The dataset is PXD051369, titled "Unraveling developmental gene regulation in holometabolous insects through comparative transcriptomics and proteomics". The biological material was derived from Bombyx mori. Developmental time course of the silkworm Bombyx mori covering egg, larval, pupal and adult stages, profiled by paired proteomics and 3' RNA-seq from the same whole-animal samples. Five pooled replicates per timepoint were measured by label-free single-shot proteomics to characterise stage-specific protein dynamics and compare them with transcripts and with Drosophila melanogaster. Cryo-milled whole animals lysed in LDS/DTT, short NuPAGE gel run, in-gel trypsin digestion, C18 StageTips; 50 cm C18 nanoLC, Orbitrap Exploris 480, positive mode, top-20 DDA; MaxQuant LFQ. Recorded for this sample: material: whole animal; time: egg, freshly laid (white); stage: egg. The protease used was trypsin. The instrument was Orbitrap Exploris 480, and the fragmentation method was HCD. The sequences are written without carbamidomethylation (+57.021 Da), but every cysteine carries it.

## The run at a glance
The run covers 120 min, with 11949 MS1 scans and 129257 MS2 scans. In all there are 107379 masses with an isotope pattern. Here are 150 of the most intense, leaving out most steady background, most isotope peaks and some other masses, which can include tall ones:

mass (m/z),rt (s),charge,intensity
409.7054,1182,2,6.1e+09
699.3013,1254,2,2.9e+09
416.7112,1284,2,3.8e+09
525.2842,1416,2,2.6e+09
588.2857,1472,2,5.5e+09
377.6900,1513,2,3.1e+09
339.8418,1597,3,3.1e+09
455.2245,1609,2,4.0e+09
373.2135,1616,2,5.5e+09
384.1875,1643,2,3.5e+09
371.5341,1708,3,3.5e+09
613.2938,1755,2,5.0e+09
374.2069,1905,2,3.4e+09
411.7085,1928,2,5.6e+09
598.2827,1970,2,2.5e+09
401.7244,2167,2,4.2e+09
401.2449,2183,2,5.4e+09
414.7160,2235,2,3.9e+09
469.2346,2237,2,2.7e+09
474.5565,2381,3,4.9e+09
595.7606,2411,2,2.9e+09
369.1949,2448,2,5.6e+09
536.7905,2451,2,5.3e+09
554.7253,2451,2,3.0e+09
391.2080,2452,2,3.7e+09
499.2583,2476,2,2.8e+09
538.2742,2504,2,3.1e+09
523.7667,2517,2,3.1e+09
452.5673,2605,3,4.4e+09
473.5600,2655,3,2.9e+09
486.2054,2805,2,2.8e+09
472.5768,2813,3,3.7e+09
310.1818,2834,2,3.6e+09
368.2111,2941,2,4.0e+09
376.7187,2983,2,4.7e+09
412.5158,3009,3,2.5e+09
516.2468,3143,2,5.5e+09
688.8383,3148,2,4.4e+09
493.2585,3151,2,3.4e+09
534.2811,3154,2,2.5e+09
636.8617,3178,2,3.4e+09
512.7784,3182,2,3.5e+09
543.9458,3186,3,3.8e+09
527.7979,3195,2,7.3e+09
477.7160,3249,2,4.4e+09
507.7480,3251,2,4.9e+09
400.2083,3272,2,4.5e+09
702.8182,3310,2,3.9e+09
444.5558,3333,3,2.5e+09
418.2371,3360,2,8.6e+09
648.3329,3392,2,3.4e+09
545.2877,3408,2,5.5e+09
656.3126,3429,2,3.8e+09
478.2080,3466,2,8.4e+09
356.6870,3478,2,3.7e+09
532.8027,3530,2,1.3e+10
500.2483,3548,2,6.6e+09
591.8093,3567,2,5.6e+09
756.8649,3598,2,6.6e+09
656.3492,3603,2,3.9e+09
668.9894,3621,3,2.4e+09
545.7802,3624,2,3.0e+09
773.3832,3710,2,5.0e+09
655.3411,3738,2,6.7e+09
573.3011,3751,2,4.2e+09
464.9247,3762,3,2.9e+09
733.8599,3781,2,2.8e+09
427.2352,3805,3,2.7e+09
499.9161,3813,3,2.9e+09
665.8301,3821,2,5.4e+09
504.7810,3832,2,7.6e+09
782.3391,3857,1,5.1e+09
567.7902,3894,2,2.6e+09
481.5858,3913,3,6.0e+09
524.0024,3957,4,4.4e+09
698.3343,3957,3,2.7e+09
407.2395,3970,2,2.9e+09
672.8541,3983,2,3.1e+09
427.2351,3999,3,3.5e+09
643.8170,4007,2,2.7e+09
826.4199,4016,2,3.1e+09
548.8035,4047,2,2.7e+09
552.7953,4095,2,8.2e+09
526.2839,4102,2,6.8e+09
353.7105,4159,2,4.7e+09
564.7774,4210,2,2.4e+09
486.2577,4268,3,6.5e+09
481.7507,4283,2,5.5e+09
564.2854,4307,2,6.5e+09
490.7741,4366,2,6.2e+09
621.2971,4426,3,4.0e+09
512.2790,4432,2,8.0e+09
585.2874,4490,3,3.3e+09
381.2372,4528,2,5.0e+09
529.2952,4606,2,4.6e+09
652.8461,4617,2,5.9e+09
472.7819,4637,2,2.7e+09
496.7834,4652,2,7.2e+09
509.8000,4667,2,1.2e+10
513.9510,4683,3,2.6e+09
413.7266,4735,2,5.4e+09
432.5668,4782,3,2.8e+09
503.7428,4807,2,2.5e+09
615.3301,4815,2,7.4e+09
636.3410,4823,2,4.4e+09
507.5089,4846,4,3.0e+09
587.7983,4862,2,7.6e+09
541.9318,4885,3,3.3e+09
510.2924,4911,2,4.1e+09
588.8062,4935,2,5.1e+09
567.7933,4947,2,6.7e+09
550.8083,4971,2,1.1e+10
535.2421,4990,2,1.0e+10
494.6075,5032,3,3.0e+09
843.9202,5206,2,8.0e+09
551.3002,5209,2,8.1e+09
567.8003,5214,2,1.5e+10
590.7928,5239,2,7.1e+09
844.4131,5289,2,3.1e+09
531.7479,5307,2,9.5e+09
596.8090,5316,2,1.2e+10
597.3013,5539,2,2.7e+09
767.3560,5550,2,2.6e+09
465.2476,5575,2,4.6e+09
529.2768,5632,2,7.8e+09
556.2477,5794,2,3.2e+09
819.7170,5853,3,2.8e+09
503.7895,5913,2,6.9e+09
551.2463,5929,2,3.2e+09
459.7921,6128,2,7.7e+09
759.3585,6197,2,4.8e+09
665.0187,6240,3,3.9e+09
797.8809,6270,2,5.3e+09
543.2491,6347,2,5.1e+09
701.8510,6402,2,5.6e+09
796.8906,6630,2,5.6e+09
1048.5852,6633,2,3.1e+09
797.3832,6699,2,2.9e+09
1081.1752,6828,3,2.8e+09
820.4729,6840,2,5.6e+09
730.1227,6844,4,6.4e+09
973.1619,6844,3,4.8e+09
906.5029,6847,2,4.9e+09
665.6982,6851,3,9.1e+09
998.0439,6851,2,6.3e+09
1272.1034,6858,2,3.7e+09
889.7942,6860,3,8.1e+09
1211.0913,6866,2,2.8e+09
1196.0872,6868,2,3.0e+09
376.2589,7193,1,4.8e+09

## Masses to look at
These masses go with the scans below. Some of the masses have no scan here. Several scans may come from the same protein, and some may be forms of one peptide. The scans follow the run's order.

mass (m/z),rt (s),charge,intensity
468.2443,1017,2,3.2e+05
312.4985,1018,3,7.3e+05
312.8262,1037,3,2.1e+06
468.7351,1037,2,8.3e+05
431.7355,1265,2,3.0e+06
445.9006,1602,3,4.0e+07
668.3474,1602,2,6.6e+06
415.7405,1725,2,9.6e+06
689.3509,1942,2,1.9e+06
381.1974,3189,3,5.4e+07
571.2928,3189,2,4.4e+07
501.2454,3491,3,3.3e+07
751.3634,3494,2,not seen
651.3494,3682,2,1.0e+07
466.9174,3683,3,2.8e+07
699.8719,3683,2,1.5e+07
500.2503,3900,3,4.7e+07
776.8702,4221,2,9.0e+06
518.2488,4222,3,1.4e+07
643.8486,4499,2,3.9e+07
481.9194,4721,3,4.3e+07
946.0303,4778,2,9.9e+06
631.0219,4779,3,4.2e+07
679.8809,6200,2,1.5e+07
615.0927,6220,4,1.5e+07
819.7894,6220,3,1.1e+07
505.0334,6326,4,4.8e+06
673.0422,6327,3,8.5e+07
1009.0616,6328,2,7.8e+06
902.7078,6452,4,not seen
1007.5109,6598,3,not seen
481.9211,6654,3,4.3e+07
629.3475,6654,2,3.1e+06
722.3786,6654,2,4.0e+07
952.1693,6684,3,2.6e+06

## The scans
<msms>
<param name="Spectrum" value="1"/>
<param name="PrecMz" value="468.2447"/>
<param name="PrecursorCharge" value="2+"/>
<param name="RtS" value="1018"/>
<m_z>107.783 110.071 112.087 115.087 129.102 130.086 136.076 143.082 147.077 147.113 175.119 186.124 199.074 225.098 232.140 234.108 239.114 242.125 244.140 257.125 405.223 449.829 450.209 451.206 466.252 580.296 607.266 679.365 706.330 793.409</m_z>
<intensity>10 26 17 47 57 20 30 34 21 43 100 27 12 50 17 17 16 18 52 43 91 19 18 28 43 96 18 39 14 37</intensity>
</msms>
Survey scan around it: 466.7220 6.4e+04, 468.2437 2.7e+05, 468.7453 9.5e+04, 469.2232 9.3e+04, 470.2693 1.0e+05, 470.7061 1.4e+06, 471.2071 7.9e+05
Matched peaks: 175.12 (y1); 466.25 (y4); 580.30 (y5); 679.37 (y6); 793.41 (y7); 143.08 (b2); 257.13 (b3); 239.11 (b3-18); 115.09 (a2); 110.07 (immonium H); 112.09 (immonium R-17)
Possible peptides:
#1 AANVNGPHR [90%]
Source protein: T-complex protein 1 subunit delta (692795, Q2F6C4)

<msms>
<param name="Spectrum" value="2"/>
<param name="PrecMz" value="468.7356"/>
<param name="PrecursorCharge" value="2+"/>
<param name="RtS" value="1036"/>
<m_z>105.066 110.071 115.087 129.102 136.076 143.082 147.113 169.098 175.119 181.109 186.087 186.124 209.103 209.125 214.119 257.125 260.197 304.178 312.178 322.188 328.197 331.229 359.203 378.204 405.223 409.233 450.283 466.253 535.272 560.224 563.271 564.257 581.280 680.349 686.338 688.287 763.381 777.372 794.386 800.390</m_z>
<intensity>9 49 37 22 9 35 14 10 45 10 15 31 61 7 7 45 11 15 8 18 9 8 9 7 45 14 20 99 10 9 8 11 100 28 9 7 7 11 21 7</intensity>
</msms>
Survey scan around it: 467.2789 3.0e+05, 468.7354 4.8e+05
Compared with scan 1, this peptide measures about 0.98 Da heavier. Recurring here: scan 1's b2, b3, y1 and y4. Moved by the same mass: scan 1's y5 to 581.28, y6 to 680.35, y7 to 794.39.
Matched peaks: 175.12 (y1); 312.18 (y2); 409.23 (y3); 466.25 (y4); 581.28 (y5); 680.35 (y6); 794.39 (y7); 143.08 (b2); 257.13 (b3); 564.26 (y5-17); 777.37 (y7-17); 115.09 (a2); 186.09 (internal-AN); 186.12 (internal-NV-28); 214.12 (internal-NV); 110.07 (immonium H)
Possible peptides:
#1 AANVN[+0.9840]GPHR [99%]
Source protein: T-complex protein 1 subunit delta (692795, Q2F6C4)

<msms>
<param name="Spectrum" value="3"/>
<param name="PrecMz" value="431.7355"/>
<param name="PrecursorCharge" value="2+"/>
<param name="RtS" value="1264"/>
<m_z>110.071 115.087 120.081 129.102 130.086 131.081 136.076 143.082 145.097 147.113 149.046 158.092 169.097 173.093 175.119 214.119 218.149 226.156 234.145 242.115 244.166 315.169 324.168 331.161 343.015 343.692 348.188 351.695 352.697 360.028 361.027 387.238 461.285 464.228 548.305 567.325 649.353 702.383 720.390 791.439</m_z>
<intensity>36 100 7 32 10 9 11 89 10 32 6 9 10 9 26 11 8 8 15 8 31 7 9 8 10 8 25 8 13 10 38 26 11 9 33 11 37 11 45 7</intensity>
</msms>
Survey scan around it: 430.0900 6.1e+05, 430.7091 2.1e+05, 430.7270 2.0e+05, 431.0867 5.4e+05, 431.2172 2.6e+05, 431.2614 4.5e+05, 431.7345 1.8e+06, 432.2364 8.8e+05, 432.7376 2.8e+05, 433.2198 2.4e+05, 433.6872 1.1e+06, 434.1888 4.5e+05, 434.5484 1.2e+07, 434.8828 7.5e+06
Matched peaks: 147.11 (y1); 234.15 (y2); 348.19 (y3); 548.31 (y5); 649.35 (y6); 720.39 (y7); 143.08 (b2); 214.12 (b3); 315.17 (b4); 129.10 (y1-18); 130.09 (y1-17); 331.16 (y3-17); 702.38 (y7-18); 351.70 (y7-18^2+); 115.09 (a2); 145.10 (internal-AT-28); 173.09 (internal-AT)
Possible peptides:
#1 AAATSLNSK [99%]
Source protein: T-complex protein 1 subunit delta (692795, Q2F6C4)

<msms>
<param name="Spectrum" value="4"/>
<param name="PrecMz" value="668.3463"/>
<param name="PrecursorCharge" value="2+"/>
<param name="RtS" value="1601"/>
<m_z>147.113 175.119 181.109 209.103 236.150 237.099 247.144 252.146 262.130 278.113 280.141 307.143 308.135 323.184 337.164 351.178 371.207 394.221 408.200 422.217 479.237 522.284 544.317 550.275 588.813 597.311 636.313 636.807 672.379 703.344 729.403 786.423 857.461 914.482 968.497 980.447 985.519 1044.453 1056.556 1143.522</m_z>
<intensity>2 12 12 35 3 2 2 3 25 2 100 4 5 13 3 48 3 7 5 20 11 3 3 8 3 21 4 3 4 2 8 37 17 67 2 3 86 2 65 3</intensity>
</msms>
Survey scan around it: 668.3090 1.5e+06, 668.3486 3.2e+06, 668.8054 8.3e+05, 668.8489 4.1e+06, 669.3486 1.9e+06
Matched peaks: 175.12 (y1); 544.32 (y5); 672.38 (y7); 729.40 (y8); 786.42 (y9); 857.46 (y10); 914.48 (y11); 985.52 (y12); 1056.56 (y13); 597.31 (y14^2+); 280.14 (b3); 351.18 (b4); 422.22 (b5); 479.24 (b6); 550.28 (b7); 371.21 (y3-17); 968.50 (y12-17); 262.13 (b3-18); 252.15 (a3); 323.18 (a4); 394.22 (a5); 181.11 (internal-AH-28); 209.10 (internal-AH); 337.16 (internal-HAAG)
Possible peptides:
#1 AAHAAGAGGGAGVNVR [99%]
Source protein: T-complex protein 1 subunit delta (692795, Q2F6C4)

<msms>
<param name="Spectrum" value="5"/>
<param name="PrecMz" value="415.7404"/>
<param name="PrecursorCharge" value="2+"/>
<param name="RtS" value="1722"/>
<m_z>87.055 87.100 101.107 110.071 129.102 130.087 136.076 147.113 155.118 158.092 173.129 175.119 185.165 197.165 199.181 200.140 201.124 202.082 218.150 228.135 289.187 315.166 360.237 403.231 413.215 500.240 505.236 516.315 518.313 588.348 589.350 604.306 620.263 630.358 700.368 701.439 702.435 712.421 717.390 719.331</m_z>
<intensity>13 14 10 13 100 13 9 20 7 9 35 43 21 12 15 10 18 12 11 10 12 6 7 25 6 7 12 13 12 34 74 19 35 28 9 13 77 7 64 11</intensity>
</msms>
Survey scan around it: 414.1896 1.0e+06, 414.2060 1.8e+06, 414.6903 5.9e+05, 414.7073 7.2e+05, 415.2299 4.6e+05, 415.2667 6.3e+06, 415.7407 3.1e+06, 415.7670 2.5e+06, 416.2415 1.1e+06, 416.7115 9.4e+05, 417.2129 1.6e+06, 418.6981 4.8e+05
Matched peaks: 147.11 (y1); 218.15 (y2); 289.19 (y3); 403.23 (y4); 516.32 (y5); 630.36 (y6); 717.39 (y7); 201.12 (b2); 315.17 (b3); 129.10 (y1-18); 130.09 (y1-17); 200.14 (y2-18); 700.37 (y7-17); 173.13 (a2); 413.22 (internal-NINA); 87.06 (immonium N); 101.11 (immonium K)
Possible peptides:
#1 LSNINAAK [99%]
Source protein: T-complex protein 1 subunit delta (692795, Q2F6C4)

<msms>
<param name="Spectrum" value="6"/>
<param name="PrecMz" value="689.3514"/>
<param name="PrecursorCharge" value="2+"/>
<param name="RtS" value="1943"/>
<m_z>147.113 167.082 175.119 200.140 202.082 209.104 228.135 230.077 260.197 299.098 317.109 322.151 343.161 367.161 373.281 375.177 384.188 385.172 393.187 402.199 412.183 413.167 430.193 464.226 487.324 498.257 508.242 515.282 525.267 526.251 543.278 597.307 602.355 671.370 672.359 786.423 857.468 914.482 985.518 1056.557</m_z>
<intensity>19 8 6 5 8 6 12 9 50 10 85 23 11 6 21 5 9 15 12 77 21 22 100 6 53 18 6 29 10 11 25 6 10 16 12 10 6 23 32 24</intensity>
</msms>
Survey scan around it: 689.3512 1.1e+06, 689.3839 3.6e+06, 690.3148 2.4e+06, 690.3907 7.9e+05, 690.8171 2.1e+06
Matched peaks: none made
Possible peptides: unknown

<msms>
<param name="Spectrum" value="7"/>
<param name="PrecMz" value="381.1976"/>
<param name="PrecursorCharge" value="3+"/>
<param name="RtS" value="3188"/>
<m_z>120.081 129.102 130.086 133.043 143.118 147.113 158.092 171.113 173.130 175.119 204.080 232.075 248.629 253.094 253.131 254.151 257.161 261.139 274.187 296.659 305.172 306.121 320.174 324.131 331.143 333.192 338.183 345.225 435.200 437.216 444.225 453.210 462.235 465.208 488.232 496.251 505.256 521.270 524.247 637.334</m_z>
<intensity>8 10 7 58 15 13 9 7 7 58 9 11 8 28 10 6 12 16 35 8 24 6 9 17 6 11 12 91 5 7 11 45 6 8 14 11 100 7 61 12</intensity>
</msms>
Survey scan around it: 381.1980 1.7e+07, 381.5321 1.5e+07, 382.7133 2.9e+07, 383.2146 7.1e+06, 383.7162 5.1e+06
Matched peaks: 175.12 (y1); 274.19 (y2); 345.23 (y3); 505.26 (y4); 253.13 (y4^2+); 338.18 (b3); 453.21 (b4); 524.25 (b5); 637.33 (b6); 158.09 (y1-17); 257.16 (y2-17); 488.23 (y4-17); 462.24 (y8-18^2+); 320.17 (b3-18); 435.20 (b4-18); 173.13 (a2); 496.25 (a5); 143.12 (internal-AV-28); 171.11 (internal-AV); 204.08 (internal-CA-28); 232.08 (internal-CA); 253.09 (internal-HD); 324.13 (internal-HDA); 331.14 (internal-CAV); 437.22 (internal-LHDA); 444.23 (internal-LCAV); 133.04 (immonium C(cam))
Possible peptides:
#1 SLHDALCAVR [99%]
Source protein: T-complex protein 1 subunit delta (692795, Q2F6C4)

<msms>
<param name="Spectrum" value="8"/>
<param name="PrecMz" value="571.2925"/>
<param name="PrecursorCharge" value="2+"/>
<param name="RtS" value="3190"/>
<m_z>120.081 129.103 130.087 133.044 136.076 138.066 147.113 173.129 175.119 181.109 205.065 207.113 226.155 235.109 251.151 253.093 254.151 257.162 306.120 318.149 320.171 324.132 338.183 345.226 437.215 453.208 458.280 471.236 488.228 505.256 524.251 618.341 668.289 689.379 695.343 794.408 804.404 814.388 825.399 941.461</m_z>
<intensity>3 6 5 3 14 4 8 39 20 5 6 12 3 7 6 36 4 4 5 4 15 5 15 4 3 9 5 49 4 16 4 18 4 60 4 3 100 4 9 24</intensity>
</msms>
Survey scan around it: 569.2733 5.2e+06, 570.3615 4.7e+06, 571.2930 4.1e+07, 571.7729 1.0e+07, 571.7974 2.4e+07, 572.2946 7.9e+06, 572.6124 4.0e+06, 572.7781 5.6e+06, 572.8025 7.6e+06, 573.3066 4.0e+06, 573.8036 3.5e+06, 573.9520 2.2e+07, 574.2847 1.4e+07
The same neutral mass as scan 7, in a different charge state and at about the same time. Shared peaks include scan 7's b3, b4, b5, y1, y3 and y4.
Matched peaks: 175.12 (y1); 345.23 (y3); 505.26 (y4); 618.34 (y5); 689.38 (y6); 804.40 (y7); 941.46 (y8); 471.24 (y8^2+); 338.18 (b3); 453.21 (b4); 524.25 (b5); 257.16 (y2-17); 488.23 (y4-17); 320.17 (b3-18); 173.13 (a2); 251.15 (internal-LH); 253.09 (internal-HD); 324.13 (internal-HDA); 437.22 (internal-LHDA); 133.04 (immonium C(cam))
Possible peptides:
#1 SLHDALCAVR [99%]
Source protein: T-complex protein 1 subunit delta (692795, Q2F6C4)

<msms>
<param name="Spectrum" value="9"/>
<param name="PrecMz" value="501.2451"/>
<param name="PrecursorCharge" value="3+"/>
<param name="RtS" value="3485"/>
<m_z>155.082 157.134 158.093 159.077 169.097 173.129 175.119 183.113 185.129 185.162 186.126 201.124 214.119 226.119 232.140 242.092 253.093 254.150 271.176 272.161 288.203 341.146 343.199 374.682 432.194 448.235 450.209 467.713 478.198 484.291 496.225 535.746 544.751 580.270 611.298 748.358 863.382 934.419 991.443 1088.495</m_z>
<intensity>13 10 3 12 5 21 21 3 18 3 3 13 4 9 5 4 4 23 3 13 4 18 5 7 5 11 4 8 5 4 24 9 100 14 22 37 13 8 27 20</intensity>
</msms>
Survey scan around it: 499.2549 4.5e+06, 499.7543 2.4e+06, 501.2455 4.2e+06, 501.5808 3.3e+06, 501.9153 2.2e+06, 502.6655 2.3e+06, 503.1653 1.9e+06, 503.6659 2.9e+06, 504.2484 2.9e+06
Matched peaks: 175.12 (y1); 288.20 (y2); 448.24 (y3); 611.30 (y4); 748.36 (y5); 374.68 (y5^2+); 863.38 (y6); 432.19 (y6^2+); 934.42 (y7); 467.71 (y7^2+); 991.44 (y8); 496.23 (y8^2+); 1088.50 (y9); 544.75 (y9^2+); 580.27 (y10^2+); 159.08 (b2); 272.16 (b3); 343.20 (b4); 158.09 (y1-17); 271.18 (y2-17); 535.75 (y9-18^2+); 254.15 (b3-18); 155.08 (internal-PG); 157.13 (internal-LA-28); 169.10 (internal-AP); 173.13 (internal-SL-28); 183.11 (internal-SL-18); 185.13 (internal-LA); 201.12 (internal-SL); 226.12 (internal-APG); 253.09 (internal-DH); 341.15 (internal-PGAD)
Possible peptides:
#1 ASLAAPGADHYCLR [99%]
Source protein: T-complex protein 1 subunit delta (692795, Q2F6C4)

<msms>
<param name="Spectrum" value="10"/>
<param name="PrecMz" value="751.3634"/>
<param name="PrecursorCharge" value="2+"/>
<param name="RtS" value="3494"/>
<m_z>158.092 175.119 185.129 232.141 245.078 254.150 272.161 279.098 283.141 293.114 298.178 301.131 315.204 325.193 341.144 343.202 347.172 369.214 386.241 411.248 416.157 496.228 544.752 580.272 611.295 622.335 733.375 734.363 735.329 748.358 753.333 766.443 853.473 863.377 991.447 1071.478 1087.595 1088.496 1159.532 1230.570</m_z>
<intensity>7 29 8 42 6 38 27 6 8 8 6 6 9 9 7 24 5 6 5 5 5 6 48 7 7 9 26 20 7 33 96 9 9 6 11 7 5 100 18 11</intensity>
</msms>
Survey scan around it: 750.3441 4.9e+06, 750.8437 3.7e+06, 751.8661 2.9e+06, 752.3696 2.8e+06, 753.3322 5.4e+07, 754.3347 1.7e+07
Same neutral mass as scan 9, in a different charge state and at about the same time. Shared peaks include scan 9's y4, y5, y6, y8, y8^2+, y9, y9^2+ and y10^2+.
Matched peaks: 175.12 (y1); 611.30 (y4); 748.36 (y5); 863.38 (y6); 991.45 (y8); 496.23 (y8^2+); 1088.50 (y9); 544.75 (y9^2+); 1159.53 (y10); 580.27 (y10^2+); 1230.57 (y11); 272.16 (b3); 343.20 (b4); 158.09 (y1-17); 1071.48 (y9-17); 254.15 (b3-18); 315.20 (a4); 185.13 (internal-LA); 301.13 (internal-HY); 341.14 (internal-PGAD); 416.16 (internal-DHY)
Possible peptides:
#1 ASLAAPGADHYCLR [99%]
Source protein: T-complex protein 1 subunit delta (692795, Q2F6C4)

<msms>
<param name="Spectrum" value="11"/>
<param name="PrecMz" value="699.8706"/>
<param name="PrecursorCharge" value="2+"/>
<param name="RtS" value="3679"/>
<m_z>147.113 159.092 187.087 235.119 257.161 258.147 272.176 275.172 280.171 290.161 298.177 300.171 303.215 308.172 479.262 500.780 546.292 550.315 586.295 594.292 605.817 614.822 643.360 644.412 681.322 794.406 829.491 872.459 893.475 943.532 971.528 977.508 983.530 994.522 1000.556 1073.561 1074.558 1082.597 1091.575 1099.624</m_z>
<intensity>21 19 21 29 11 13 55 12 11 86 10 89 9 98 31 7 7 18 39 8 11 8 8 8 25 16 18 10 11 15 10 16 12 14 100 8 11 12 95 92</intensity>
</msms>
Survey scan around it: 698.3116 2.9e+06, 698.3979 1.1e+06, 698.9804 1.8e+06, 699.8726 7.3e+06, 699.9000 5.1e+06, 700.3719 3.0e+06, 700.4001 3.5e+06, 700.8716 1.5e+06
Matched peaks: 147.11 (y1); 275.17 (y2); 479.26 (y4); 594.29 (y5); 681.32 (y6); 794.41 (y7); 893.48 (y8); 994.52 (y9); 1091.58 (y10); 546.29 (y10^2+); 614.82 (y11^2+); 308.17 (b3); 977.51 (b10); 257.16 (y2-18); 258.15 (y2-17); 1073.56 (y10-18); 1074.56 (y10-17); 605.82 (y11-18^2+); 290.16 (b3-18); 235.12 (internal-HP); 298.18 (internal-PTV)
Possible peptides:
#1 GIHPTVISDGFQK [99%]
Source protein: T-complex protein 1 subunit delta (692795, Q2F6C4)
Likely co-fragmented peptide: LWVGNGQEIVRK [z=2] - 300.17 (b2); 303.22 (y2); 644.41 (y5); 829.49 (y7); 943.53 (y8); 1000.56 (y9); 1099.62 (y10)

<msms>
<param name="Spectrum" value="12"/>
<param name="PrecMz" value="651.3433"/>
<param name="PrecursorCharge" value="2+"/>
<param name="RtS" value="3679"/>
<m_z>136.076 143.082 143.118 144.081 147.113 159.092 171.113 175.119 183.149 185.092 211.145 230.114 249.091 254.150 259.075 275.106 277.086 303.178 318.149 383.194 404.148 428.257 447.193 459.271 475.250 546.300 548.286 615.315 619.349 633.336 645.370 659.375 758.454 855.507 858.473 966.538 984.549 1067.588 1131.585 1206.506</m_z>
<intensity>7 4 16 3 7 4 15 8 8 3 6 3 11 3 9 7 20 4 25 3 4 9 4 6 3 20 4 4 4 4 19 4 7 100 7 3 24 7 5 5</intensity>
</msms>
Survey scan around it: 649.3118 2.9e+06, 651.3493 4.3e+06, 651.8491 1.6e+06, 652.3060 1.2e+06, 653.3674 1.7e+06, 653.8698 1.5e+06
Matched peaks: 175.12 (y1); 303.18 (y3); 459.27 (y5); 546.30 (y6); 645.37 (y7); 758.45 (y8); 855.51 (y9); 428.26 (y9^2+); 984.55 (y10); 1131.59 (y11); 171.11 (b2); 318.15 (b3); 447.19 (b4); 966.54 (y10-18); 1067.59 (y11-64); 254.15 (b3-64); 383.19 (b4-64); 143.12 (a2); 619.35 (precursor-64^2+); 183.15 (internal-PI-28); 211.15 (internal-PI); 249.09 (internal-M[+15.9949]E-28); 259.08 (internal-M[+15.9949]E-18); 277.09 (internal-M[+15.9949]E)
Possible peptides:
#1 AVM[+15.9949]EPIVSGVGAR [90%]
Source protein: T-complex protein 1 subunit delta (692795, Q2F6C4)

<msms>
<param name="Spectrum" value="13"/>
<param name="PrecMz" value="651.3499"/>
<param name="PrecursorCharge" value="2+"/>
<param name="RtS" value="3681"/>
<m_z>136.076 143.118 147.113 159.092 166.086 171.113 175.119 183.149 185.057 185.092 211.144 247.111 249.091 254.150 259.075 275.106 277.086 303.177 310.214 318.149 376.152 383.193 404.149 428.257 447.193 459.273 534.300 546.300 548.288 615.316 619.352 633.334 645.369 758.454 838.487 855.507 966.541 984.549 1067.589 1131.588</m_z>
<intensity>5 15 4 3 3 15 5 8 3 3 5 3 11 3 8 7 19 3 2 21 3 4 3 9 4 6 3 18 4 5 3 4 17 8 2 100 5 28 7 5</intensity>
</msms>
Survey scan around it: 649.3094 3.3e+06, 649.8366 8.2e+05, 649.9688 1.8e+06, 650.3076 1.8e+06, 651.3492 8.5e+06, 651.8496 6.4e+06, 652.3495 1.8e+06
Same precursor as scan 12 and at about the same time. Recurring here: scan 12's y5, y6, y7, y8, y9, y9^2+, y10 and y11.
Matched peaks: 175.12 (y1); 303.18 (y3); 459.27 (y5); 546.30 (y6); 645.37 (y7); 758.45 (y8); 855.51 (y9); 428.26 (y9^2+); 984.55 (y10); 1131.59 (y11); 171.11 (b2); 318.15 (b3); 447.19 (b4); 838.49 (y9-17); 966.54 (y10-18); 1067.59 (y11-64); 254.15 (b3-64); 383.19 (b4-64); 143.12 (a2); 619.35 (precursor-64^2+); 183.15 (internal-PI-28); 211.14 (internal-PI); 247.11 (internal-VM[+15.9949]); 249.09 (internal-M[+15.9949]E-28); 259.08 (internal-M[+15.9949]E-18); 277.09 (internal-M[+15.9949]E); 310.21 (internal-PIV); 376.15 (internal-VM[+15.9949]E)
Possible peptides:
#1 AVM[+15.9949]EPIVSGVGAR [99%]
Source protein: T-complex protein 1 subunit delta (692795, Q2F6C4)

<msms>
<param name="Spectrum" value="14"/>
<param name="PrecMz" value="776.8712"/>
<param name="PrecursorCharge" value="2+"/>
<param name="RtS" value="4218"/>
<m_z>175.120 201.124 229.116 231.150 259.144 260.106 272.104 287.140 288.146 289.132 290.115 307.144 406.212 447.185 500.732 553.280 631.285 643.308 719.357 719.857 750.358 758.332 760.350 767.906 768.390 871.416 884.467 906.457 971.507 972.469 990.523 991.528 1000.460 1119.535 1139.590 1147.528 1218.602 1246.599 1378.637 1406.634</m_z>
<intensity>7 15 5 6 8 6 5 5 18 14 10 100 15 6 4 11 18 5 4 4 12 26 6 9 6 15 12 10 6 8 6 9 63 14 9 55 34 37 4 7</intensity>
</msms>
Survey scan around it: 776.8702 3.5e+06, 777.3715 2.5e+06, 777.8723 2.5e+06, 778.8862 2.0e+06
Matched peaks: 307.14 (y2); 406.21 (y3); 553.28 (y4); 719.36 (y11^2+); 229.12 (b2); 643.31 (b5); 758.33 (b6); 871.42 (b7); 1000.46 (b8); 500.73 (b8^2+); 1147.53 (b9); 1246.60 (b10); 1406.63 (b11); 289.13 (y2-18); 290.12 (y2-17); 201.12 (a2); 972.47 (a8); 1119.54 (a9); 1218.60 (a10); 1378.64 (a11); 260.11 (internal-VC); 719.86 (y11^2+ iso1)
Possible peptides:
#1 DIEREDIEFVCK [99%]
Source protein: T-complex protein 1 subunit delta (692795, Q2F6C4)

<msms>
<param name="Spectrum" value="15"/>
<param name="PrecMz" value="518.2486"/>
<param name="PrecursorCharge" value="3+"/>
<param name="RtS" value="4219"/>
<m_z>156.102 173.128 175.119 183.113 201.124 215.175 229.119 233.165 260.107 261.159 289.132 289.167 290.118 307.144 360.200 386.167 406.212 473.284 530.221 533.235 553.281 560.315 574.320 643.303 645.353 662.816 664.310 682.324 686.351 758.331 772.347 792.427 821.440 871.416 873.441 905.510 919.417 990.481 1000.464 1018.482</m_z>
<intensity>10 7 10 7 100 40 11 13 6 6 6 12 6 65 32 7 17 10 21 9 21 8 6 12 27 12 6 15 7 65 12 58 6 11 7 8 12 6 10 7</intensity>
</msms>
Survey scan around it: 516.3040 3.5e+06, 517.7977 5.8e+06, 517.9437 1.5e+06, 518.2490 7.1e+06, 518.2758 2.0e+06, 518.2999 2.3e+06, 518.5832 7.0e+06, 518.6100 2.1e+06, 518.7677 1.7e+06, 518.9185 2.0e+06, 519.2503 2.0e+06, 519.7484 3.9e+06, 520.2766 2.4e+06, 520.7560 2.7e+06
The same neutral mass as scan 14, in a different charge state and at about the same time. The peaks in common include that scan's b2, b5, b6, b7, b8, y2, y3 and y4.
Matched peaks: 307.14 (y2); 406.21 (y3); 553.28 (y4); 682.32 (y5); 662.82 (y10^2+); 229.12 (b2); 643.30 (b5); 758.33 (b6); 871.42 (b7); 1000.46 (b8); 289.13 (y2-18); 290.12 (y2-17); 664.31 (y5-18); 201.12 (a2); 260.11 (internal-VC); 530.22 (internal-ERED)
Possible peptides:
#1 DIEREDIEFVCK [99%]
Source protein: T-complex protein 1 subunit delta (692795, Q2F6C4)

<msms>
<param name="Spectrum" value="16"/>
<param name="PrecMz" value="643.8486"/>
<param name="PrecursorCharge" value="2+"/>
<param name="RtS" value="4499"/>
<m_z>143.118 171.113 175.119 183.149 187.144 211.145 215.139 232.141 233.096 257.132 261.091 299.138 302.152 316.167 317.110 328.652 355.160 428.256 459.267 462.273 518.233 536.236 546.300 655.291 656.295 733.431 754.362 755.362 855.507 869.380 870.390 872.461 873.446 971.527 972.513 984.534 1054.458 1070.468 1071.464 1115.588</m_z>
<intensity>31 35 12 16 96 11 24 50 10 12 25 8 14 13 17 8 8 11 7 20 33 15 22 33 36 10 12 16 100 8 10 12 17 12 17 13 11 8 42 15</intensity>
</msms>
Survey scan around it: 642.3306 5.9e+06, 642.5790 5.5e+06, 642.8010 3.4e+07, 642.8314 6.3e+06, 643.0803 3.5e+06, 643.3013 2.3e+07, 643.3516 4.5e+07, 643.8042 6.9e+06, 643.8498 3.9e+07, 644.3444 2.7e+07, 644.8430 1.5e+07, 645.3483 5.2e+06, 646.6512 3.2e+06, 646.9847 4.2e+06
Matched peaks: 175.12 (y1); 459.27 (y5); 546.30 (y6); 855.51 (y9); 428.26 (y9^2+); 1115.59 (y11); 171.11 (b2); 302.15 (b3); 143.12 (a2)
Possible peptides:
#1 AVMEPIVSGVGAR at M+1 [90%]
Source protein: T-complex protein 1 subunit delta (692795, Q2F6C4)

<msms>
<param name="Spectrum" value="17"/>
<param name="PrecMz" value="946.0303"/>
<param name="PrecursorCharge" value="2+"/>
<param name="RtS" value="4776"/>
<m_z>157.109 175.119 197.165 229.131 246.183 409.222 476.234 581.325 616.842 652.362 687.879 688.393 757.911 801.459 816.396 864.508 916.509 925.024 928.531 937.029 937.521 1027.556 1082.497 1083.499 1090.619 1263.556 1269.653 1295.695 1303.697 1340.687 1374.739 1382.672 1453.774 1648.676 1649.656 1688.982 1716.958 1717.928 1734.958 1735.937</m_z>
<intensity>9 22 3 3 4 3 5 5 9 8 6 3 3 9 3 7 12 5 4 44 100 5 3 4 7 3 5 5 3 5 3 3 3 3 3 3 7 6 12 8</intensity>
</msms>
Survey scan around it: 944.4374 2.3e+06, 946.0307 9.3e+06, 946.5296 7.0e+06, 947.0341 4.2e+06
Matched peaks: 175.12 (y1); 801.46 (y9); 1027.56 (y11); 1269.65 (y15); 1340.69 (y16); 1453.77 (y17); 1734.96 (y20); 864.51 (b10); 1090.62 (b12); 581.33 (b13^2+); 616.84 (b14^2+); 1303.70 (b15); 652.36 (b15^2+); 1374.74 (b16); 687.88 (b16^2+); 1716.96 (b20); 157.11 (y1-18); 229.13 (y2-17); 1717.93 (y20-17); 757.91 (b18-18^2+); 937.03 (precursor-18^2+); 937.52 (precursor-17^2+)
Possible peptides:
#1 RPALLAGGGAPEAAAAASLAR [99%]
Source protein: T-complex protein 1 subunit delta (692795, Q2F6C4)

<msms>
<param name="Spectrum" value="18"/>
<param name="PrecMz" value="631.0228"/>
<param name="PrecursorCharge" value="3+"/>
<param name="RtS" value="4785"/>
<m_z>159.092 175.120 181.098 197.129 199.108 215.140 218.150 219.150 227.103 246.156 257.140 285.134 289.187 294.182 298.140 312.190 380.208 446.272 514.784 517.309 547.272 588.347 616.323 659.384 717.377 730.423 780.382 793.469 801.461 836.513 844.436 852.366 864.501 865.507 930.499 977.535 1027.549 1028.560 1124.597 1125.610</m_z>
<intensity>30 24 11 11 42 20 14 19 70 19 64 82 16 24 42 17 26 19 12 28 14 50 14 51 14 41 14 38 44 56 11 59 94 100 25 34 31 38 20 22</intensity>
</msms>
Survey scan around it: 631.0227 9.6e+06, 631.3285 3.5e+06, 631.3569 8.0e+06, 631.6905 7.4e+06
The same neutral mass as scan 17, at another charge and at about the same time. Recurring here: scan 17's b10, y1, y9 and y11.
Matched peaks: 175.12 (y1); 246.16 (y2); 446.27 (y4); 517.31 (y5); 588.35 (y6); 659.38 (y7); 730.42 (y8); 801.46 (y9); 930.50 (y10); 1027.55 (y11); 793.47 (b9); 864.50 (b10); 836.51 (a10); 298.14 (internal-APE); 865.51 (b10 iso1); 1028.56 (y11 iso1)
Possible peptides:
#1 RPALLAGGGAPEAAAAASLAR [99%]
Source protein: T-complex protein 1 subunit delta (692795, Q2F6C4)
Likely co-fragmented peptide: HFLFAVEEAAK [z=2] - 218.15 (y2); 285.13 (b2); 289.19 (y3); 547.27 (y5); 616.32 (b5); 717.38 (y7); 844.44 (b7); 977.54 (y9); 1124.60 (y10)

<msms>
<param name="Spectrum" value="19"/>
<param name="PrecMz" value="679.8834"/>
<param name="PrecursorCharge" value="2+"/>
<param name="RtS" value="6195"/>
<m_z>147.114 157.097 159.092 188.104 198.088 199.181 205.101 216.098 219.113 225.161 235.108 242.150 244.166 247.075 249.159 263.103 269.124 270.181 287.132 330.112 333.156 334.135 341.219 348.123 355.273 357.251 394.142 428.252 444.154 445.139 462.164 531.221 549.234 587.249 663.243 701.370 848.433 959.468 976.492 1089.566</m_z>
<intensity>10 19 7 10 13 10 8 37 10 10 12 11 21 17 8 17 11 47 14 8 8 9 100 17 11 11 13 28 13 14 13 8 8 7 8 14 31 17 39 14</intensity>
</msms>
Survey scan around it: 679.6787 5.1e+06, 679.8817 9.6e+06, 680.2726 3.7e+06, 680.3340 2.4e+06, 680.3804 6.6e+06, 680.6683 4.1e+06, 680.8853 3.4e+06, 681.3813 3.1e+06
Matched peaks: 147.11 (y1); 244.17 (y2); 341.22 (y3); 428.25 (y4); 701.37 (y6); 848.43 (y7); 976.49 (y8); 1089.57 (y9); 157.10 (b2); 270.18 (b3); 959.47 (y8-17); 242.15 (internal-IQ)
Possible peptides:
#1 VGLIQFCISPPK [90%]
Source protein: T-complex protein 1 subunit delta (692795, Q2F6C4)

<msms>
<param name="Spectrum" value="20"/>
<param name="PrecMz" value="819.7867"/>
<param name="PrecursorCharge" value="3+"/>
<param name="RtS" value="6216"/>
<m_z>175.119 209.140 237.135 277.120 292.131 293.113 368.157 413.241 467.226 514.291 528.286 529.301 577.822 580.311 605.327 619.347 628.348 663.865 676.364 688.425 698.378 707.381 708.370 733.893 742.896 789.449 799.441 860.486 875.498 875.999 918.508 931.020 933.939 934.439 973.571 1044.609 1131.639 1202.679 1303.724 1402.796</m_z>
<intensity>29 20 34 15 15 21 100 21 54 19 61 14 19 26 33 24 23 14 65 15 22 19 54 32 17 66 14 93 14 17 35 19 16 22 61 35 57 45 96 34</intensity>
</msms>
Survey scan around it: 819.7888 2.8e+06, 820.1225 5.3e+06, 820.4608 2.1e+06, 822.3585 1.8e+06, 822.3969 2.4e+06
Matched peaks: 175.12 (y1); 605.33 (y5); 676.36 (y6); 789.45 (y7); 860.49 (y8); 973.57 (y9); 1044.61 (y10); 1131.64 (y11); 1202.68 (y12); 1303.72 (y13); 1402.80 (y14); 875.50 (y17^2+); 368.16 (b3); 467.23 (b4); 580.31 (b5); 708.37 (b6); 918.51 (b8); 528.29 (b9^2+); 577.82 (b10^2+); 628.35 (b11^2+); 663.87 (b12^2+); 707.38 (b13^2+); 742.90 (b14^2+); 799.44 (b15^2+); 514.29 (y10-17^2+); 931.02 (y18-17^2+); 698.38 (b13-18^2+); 733.89 (b14-18^2+); 209.14 (internal-HV-28); 237.14 (internal-HV); 876.00 (y17^2+ iso1)
Possible peptides:
#1 TEHVLQPLHVTASALALATETVR [99%]
Source protein: T-complex protein 1 subunit delta (692795, Q2F6C4)

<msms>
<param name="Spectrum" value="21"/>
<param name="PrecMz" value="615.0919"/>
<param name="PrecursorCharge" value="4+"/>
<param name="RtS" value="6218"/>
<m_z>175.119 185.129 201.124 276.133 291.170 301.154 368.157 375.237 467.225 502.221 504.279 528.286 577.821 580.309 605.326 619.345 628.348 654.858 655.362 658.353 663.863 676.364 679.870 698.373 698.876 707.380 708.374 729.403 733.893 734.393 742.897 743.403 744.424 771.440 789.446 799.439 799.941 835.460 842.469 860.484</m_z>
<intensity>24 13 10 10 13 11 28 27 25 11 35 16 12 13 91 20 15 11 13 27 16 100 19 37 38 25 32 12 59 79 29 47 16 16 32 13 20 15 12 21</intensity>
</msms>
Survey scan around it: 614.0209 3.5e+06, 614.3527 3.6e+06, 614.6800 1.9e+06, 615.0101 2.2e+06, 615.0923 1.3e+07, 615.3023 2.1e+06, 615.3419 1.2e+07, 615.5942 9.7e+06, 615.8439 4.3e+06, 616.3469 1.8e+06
Same neutral mass as scan 20, at another charge and at about the same time. Recurring here: scan 20's b13^2+, b14^2+, b15^2+, y1, y5, y6, y7 and y8.
Matched peaks: 175.12 (y1); 375.24 (y3); 504.28 (y4); 605.33 (y5); 676.36 (y6); 789.45 (y7); 860.48 (y8); 368.16 (b3); 467.23 (b4); 580.31 (b5); 708.37 (b6); 528.29 (b9^2+); 577.82 (b10^2+); 628.35 (b11^2+); 663.86 (b12^2+); 707.38 (b13^2+); 742.90 (b14^2+); 799.44 (b15^2+); 658.35 (y6-18); 771.44 (y7-18); 842.47 (y8-18); 619.35 (b11-18^2+); 654.86 (b12-18^2+); 698.37 (b13-18^2+); 733.89 (b14-18^2+); 185.13 (internal-AL); 201.12 (internal-VT); 655.36 (b12-18^2+ iso1); 698.88 (b13-18^2+ iso1); 734.39 (b14-18^2+ iso1); 743.40 (b14^2+ iso1); 799.94 (b15^2+ iso1)
Possible peptides:
#1 TEHVLQPLHVTASALALATETVR [99%]
Source protein: T-complex protein 1 subunit delta (692795, Q2F6C4)

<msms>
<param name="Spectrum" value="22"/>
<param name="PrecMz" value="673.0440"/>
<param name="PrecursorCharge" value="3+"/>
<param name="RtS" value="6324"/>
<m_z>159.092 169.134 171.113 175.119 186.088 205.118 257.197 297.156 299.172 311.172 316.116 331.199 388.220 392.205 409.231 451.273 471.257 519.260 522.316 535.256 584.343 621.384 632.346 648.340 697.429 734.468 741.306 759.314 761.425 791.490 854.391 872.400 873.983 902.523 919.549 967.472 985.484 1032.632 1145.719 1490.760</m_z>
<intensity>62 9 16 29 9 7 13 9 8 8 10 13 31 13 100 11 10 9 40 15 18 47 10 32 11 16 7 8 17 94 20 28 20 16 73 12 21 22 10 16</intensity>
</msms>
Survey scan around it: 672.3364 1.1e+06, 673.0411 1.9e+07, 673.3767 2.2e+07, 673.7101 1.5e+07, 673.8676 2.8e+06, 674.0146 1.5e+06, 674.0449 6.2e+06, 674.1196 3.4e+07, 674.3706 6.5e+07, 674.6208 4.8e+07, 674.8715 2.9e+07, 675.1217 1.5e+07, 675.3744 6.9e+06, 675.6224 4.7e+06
Matched peaks: 175.12 (y1); 409.23 (y3); 205.12 (y3^2+); 522.32 (y4); 621.38 (y5); 734.47 (y6); 791.49 (y7); 919.55 (y8); 1032.63 (y9); 1145.72 (y10); 171.11 (b2); 872.40 (b9); 985.48 (b10); 392.21 (y3-17); 902.52 (y8-17); 311.17 (b4-18); 854.39 (b9-18); 967.47 (b10-18); 186.09 (internal-QG); 299.17 (internal-IQG); 316.12 (internal-EDA)
Possible peptides:
#1 IGGTVEDAELIQGLVIPHR [99%]
Source protein: T-complex protein 1 subunit delta (692795, Q2F6C4)

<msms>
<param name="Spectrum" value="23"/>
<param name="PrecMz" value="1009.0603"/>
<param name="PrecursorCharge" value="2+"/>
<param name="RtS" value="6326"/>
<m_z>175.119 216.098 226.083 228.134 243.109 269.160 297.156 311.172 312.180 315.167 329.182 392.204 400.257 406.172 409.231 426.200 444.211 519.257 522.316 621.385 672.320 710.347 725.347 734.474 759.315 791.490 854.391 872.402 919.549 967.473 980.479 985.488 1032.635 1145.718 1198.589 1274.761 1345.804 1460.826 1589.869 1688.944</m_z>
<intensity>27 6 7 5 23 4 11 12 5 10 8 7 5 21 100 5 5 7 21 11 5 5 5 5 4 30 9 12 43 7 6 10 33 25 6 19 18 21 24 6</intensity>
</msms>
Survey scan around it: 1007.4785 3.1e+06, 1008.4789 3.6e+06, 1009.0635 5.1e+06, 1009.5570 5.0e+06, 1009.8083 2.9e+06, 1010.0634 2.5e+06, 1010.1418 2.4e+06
Same neutral mass as scan 22, at another charge and at about the same time. Recurring here: that scan's y3, y4, y5, y6, y7, y8, y9 and y10.
Matched peaks: 175.12 (y1); 312.18 (y2); 409.23 (y3); 522.32 (y4); 621.39 (y5); 734.47 (y6); 791.49 (y7); 919.55 (y8); 1032.64 (y9); 1145.72 (y10); 1274.76 (y11); 1345.80 (y12); 1460.83 (y13); 1589.87 (y14); 1688.94 (y15); 228.13 (b3); 329.18 (b4); 672.32 (b7); 872.40 (b9); 985.49 (b10); 392.20 (y3-17); 311.17 (b4-18); 725.35 (b8-18); 854.39 (b9-18); 967.47 (b10-18); 216.10 (internal-GGT); 315.17 (internal-GGTV)
Possible peptides:
#1 IGGTVEDAELIQGLVIPHR [99%]
Source protein: T-complex protein 1 subunit delta (692795, Q2F6C4)

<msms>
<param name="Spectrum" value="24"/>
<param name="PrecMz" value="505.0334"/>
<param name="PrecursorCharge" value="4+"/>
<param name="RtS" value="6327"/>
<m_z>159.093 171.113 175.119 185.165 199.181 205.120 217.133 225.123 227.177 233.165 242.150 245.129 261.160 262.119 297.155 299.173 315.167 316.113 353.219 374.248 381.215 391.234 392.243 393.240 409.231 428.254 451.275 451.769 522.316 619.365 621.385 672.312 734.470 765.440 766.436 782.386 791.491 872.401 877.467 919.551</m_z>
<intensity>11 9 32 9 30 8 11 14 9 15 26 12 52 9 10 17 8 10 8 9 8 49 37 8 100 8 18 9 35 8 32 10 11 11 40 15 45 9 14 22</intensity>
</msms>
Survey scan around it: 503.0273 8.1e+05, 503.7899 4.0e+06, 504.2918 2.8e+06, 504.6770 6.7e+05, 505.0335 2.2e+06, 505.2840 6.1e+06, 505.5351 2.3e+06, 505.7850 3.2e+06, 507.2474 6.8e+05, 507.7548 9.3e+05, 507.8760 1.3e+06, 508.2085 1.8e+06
Same neutral mass as scan 23, in a different charge state and at about the same time. Recurring here: scan 23's b9, y1, y3, y4, y5, y6, y7 and y8.
Matched peaks: 175.12 (y1); 409.23 (y3); 205.12 (y3^2+); 522.32 (y4); 621.39 (y5); 734.47 (y6); 791.49 (y7); 919.55 (y8); 171.11 (b2); 428.25 (b5); 872.40 (b9); 451.77 (y8-17^2+); 199.18 (internal-LI-28); 227.18 (internal-LI); 242.15 (internal-IQ); 299.17 (internal-IQG); 315.17 (internal-GGTV); 316.11 (internal-EDA)
Possible peptides:
#1 IGGTVEDAELIQGLVIPHR [99%]
Source protein: T-complex protein 1 subunit delta (692795, Q2F6C4)

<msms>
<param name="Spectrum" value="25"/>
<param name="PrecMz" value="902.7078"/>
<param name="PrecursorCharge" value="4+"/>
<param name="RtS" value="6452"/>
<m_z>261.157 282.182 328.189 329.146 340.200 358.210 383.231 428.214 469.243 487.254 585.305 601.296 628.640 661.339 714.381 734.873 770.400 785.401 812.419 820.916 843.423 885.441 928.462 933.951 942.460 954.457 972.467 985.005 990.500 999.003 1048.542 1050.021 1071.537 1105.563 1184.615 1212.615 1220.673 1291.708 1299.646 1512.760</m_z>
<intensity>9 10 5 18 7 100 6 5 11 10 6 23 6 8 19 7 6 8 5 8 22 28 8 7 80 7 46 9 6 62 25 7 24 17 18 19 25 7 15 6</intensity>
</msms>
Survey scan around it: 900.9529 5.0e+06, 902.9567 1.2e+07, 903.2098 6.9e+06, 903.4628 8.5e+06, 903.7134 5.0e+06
Matched peaks: 261.16 (y3); 358.21 (y4); 487.25 (y5); 601.30 (y6); 714.38 (y7); 843.42 (y8); 972.47 (y9); 1071.54 (y10); 1299.65 (y12); 1512.76 (y14); 1184.62 (b11); 661.34 (b12^2+); 734.87 (b13^2+); 785.40 (b14^2+); 820.92 (b15^2+); 885.44 (b16^2+); 942.46 (b17^2+); 628.64 (b17^3+); 999.00 (b18^2+); 1048.54 (b19^2+); 1105.56 (b20^2+); 770.40 (b21^3+); 1212.62 (b22^2+); 340.20 (y4-18); 469.24 (y5-18); 954.46 (y9-18); 933.95 (b17-17^2+); 282.18 (internal-PIA); 328.19 (internal-VDL); 329.15 (internal-NVD); 428.21 (internal-AENL)
Possible peptides:
#1 TLGCRPIASLDHFTAENLVNVDLVEEINEPGGK [99%]
Source protein: T-complex protein 1 subunit delta (692795, Q2F6C4)

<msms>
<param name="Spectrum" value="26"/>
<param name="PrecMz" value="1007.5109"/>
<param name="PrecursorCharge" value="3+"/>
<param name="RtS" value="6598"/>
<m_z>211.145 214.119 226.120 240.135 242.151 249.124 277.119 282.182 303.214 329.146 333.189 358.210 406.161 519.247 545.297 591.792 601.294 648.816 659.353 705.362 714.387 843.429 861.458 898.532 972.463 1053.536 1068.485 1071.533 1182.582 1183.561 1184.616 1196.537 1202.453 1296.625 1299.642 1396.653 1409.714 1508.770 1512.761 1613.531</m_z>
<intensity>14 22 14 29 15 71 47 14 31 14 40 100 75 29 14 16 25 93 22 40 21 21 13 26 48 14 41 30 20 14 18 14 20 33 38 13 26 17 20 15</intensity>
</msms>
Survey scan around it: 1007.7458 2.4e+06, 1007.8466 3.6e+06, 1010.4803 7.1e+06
Against scan 25, the neutral mass is about 587.29 Da lighter. The peaks in common include that scan's y4, y6, y7, y8, y9, y10, y12 and y14. Shifted by that mass, divided by the ion's charge: scan 25's b16^2+ to 591.79 (b11^2+ here), b17^2+ to 648.82 (b12^2+ here), b18^2+ to 705.36 (b13^2+ here).
Matched peaks: 358.21 (y4); 601.29 (y6); 714.39 (y7); 843.43 (y8); 972.46 (y9); 1071.53 (y10); 1184.62 (y11); 1299.64 (y12); 1512.76 (y14); 211.15 (b2); 282.18 (b3); 1053.54 (b10); 1182.58 (b11); 591.79 (b11^2+); 1296.63 (b12); 648.82 (b12^2+); 1409.71 (b13); 705.36 (b13^2+); 1508.77 (b14); 861.46 (b16^2+); 214.12 (internal-VN); 249.12 (internal-FT); 329.15 (internal-NVD)
Possible peptides:
#1 PIASLDHFTAENLVNVDLVEEINEPGGK [99%]
Source protein: T-complex protein 1 subunit delta (692795, Q2F6C4)

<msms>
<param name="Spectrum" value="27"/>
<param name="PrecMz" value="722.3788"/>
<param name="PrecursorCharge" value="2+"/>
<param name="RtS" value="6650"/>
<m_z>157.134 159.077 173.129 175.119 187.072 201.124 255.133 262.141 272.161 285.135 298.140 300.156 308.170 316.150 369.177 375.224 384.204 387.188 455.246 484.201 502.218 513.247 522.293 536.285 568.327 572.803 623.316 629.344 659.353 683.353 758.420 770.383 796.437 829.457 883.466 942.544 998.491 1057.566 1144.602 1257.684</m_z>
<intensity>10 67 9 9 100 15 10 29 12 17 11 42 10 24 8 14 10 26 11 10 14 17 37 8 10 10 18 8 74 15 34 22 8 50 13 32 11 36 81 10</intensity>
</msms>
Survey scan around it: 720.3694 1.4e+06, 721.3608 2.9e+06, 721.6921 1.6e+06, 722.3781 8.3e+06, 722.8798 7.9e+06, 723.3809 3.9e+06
Matched peaks: 262.14 (y2); 375.22 (y3); 522.29 (y4); 659.35 (y5); 758.42 (y6); 829.46 (y7); 942.54 (y8); 1057.57 (y9); 1144.60 (y10); 572.80 (y10^2+); 1257.68 (y11); 629.34 (y11^2+); 187.07 (b2); 300.16 (b3); 387.19 (b4); 502.22 (b5); 369.18 (b4-18); 484.20 (b5-18); 159.08 (a2); 272.16 (a3); 173.13 (internal-LS-28); 201.12 (internal-LS); 285.14 (internal-HF); 298.14 (internal-LSD-18); 308.17 (internal-AVH); 316.15 (internal-LSD); 384.20 (internal-VHF); 513.25 (internal-HFLD)
Possible peptides:
#1 DALSDLAVHFLDK [99%]
Source protein: T-complex protein 1 subunit delta (692795, Q2F6C4)

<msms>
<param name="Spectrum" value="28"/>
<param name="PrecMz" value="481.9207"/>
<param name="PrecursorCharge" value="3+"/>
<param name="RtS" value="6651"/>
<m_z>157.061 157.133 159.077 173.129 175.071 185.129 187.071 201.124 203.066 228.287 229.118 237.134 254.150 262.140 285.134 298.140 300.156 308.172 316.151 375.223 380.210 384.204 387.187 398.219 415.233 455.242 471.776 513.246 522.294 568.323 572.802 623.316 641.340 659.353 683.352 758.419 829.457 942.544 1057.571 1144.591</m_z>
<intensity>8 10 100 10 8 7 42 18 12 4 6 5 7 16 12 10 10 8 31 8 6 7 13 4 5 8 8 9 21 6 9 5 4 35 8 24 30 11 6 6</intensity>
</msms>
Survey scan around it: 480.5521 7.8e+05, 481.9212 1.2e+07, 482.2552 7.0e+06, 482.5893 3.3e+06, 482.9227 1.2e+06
The same neutral mass as scan 27, at another charge and at about the same time. Shared peaks include that scan's y4, y5, y6, y7, y8, y9, y10 and y10^2+.
Matched peaks: 262.14 (y2); 375.22 (y3); 522.29 (y4); 659.35 (y5); 758.42 (y6); 829.46 (y7); 415.23 (y7^2+); 942.54 (y8); 471.78 (y8^2+); 1057.57 (y9); 1144.59 (y10); 572.80 (y10^2+); 187.07 (b2); 300.16 (b3); 387.19 (b4); 641.34 (y5-18); 159.08 (a2); 157.13 (internal-AL-28); 173.13 (internal-LS-28); 175.07 (internal-SD-28); 185.13 (internal-AL); 201.12 (internal-LS); 203.07 (internal-SD); 229.12 (internal-DL); 237.13 (internal-VH); 285.13 (internal-HF); 298.14 (internal-LSD-18); 308.17 (internal-AVH); 316.15 (internal-LSD); 384.20 (internal-VHF); 398.22 (internal-HFL); 455.24 (internal-AVHF); 513.25 (internal-HFLD)
Possible peptides:
#1 DALSDLAVHFLDK [99%]
Source protein: T-complex protein 1 subunit delta (692795, Q2F6C4)

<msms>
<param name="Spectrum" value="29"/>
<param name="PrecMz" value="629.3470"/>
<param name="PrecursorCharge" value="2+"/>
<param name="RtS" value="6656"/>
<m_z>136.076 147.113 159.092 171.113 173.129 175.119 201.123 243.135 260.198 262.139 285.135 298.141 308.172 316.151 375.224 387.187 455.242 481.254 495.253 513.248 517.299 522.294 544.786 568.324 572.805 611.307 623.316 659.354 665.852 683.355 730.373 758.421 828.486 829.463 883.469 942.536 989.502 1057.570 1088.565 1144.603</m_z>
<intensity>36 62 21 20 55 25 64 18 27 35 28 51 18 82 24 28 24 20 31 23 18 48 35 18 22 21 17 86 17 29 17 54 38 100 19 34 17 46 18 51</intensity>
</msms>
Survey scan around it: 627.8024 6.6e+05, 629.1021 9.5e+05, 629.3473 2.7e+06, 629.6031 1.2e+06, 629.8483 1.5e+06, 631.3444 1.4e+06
Against scan 28, the neutral mass is about 186.06 Da lighter. Recurring here: that scan's y4, y5, y6, y7, y8, y9, y10 and y10^2+. Shifted by that mass: that scan's b4 to 201.12 (b2 here).
Matched peaks: 147.11 (y1); 262.14 (y2); 375.22 (y3); 522.29 (y4); 659.35 (y5); 758.42 (y6); 829.46 (y7); 942.54 (y8); 1057.57 (y9); 1144.60 (y10); 572.81 (y10^2+); 201.12 (b2); 316.15 (b3); 883.47 (b8); 298.14 (b3-18); 173.13 (a2); 171.11 (internal-AV); 285.14 (internal-HF); 308.17 (internal-AVH); 387.19 (internal-SDLA); 455.24 (internal-AVHF); 513.25 (internal-HFLD)
Possible peptides:
#1 LSDLAVHFLDK [99%]
Source protein: T-complex protein 1 subunit delta (692795, Q2F6C4)

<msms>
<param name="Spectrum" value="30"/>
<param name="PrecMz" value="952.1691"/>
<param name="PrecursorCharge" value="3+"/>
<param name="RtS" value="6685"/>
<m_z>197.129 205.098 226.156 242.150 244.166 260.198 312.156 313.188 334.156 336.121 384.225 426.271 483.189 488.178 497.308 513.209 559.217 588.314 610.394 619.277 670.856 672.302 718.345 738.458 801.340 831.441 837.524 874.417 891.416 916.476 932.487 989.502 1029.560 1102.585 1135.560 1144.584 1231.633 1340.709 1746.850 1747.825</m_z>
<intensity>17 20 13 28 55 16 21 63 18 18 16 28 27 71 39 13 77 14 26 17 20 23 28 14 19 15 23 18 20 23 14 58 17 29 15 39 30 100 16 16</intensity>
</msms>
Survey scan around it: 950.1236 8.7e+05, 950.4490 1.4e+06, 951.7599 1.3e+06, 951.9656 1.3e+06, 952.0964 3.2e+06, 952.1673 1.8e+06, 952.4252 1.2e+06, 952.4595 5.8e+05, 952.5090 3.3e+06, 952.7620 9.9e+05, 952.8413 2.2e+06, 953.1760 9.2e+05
Matched peaks: 260.20 (y2); 916.48 (y8); 1029.56 (y9); 1144.58 (y10); 1340.71 (y12); 670.86 (y12^2+); 313.19 (b3); 426.27 (b4); 497.31 (b5); 610.39 (b6); 738.46 (b7); 837.52 (b8); 312.16 (internal-PVD); 336.12 (internal-M[+15.9949]ST)
Possible peptides:
#1 ALQLALQVVENM[+15.9949]STPVDLNNEDALLK [90%]
Source protein: T-complex protein 1 subunit delta (692795, Q2F6C4)

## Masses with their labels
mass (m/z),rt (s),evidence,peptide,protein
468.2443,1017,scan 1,AANVNGPHR,T-complex protein 1 subunit delta (Q2F6C4)
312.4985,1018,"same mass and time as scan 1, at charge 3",AANVNGPHR,T-complex protein 1 subunit delta (Q2F6C4)
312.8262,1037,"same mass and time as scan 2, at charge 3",AANVN[+0.9840]GPHR,T-complex protein 1 subunit delta (Q2F6C4)
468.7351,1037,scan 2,AANVN[+0.9840]GPHR,T-complex protein 1 subunit delta (Q2F6C4)
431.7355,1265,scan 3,AAATSLNSK,T-complex protein 1 subunit delta (Q2F6C4)
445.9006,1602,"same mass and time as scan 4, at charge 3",AAHAAGAGGGAGVNVR,T-complex protein 1 subunit delta (Q2F6C4)
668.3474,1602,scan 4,AAHAAGAGGGAGVNVR,T-complex protein 1 subunit delta (Q2F6C4)
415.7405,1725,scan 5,LSNINAAK,T-complex protein 1 subunit delta (Q2F6C4)
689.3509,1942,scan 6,unknown,-
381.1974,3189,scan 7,SLHDALCAVR,T-complex protein 1 subunit delta (Q2F6C4)
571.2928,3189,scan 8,SLHDALCAVR,T-complex protein 1 subunit delta (Q2F6C4)
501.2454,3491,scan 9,ASLAAPGADHYCLR,T-complex protein 1 subunit delta (Q2F6C4)
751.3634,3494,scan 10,ASLAAPGADHYCLR,T-complex protein 1 subunit delta (Q2F6C4)
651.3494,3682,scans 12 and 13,AVM[+15.9949]EPIVSGVGAR,T-complex protein 1 subunit delta (Q2F6C4)
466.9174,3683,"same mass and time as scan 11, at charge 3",GIHPTVISDGFQK,T-complex protein 1 subunit delta (Q2F6C4)
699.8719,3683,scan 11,GIHPTVISDGFQK,T-complex protein 1 subunit delta (Q2F6C4)
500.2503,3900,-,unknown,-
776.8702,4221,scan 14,DIEREDIEFVCK,T-complex protein 1 subunit delta (Q2F6C4)
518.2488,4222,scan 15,DIEREDIEFVCK,T-complex protein 1 subunit delta (Q2F6C4)
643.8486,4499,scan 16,AVMEPIVSGVGAR at M+1,T-complex protein 1 subunit delta (Q2F6C4)
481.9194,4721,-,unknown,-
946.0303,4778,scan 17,RPALLAGGGAPEAAAAASLAR,T-complex protein 1 subunit delta (Q2F6C4)
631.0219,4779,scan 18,RPALLAGGGAPEAAAAASLAR,T-complex protein 1 subunit delta (Q2F6C4)
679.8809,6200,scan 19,VGLIQFCISPPK,T-complex protein 1 subunit delta (Q2F6C4)
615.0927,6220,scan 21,TEHVLQPLHVTASALALATETVR,T-complex protein 1 subunit delta (Q2F6C4)
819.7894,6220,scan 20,TEHVLQPLHVTASALALATETVR,T-complex protein 1 subunit delta (Q2F6C4)
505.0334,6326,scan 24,IGGTVEDAELIQGLVIPHR,T-complex protein 1 subunit delta (Q2F6C4)
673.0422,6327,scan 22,IGGTVEDAELIQGLVIPHR,T-complex protein 1 subunit delta (Q2F6C4)
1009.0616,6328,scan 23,IGGTVEDAELIQGLVIPHR,T-complex protein 1 subunit delta (Q2F6C4)
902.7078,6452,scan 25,TLGCRPIASLDHFTAENLVNVDLVEEINEPGGK,T-complex protein 1 subunit delta (Q2F6C4)
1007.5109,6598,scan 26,PIASLDHFTAENLVNVDLVEEINEPGGK,T-complex protein 1 subunit delta (Q2F6C4)
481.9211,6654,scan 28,DALSDLAVHFLDK,T-complex protein 1 subunit delta (Q2F6C4)
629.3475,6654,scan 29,LSDLAVHFLDK,T-complex protein 1 subunit delta (Q2F6C4)
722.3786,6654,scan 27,DALSDLAVHFLDK,T-complex protein 1 subunit delta (Q2F6C4)
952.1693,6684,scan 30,ALQLALQVVENM[+15.9949]STPVDLNNEDALLK,T-complex protein 1 subunit delta (Q2F6C4)

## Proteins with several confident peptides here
- Scans 1, 2, 3, 4, 5, 7, 8, 9, 10, 11, 12, 13, 14, 15, 16, 17, 18, 19, 20, 21, 22, 23, 24, 25, 26, 27, 28, 29 and 30: 18 peptides of T-complex protein 1 subunit delta (692795, Q2F6C4). These scans cover residues 28-35, 120-167, 186-198, 210-237, 243-254, 304-316, 324-368, 400-409, 414-448, 478-493 and 502-524 of its 537 residues.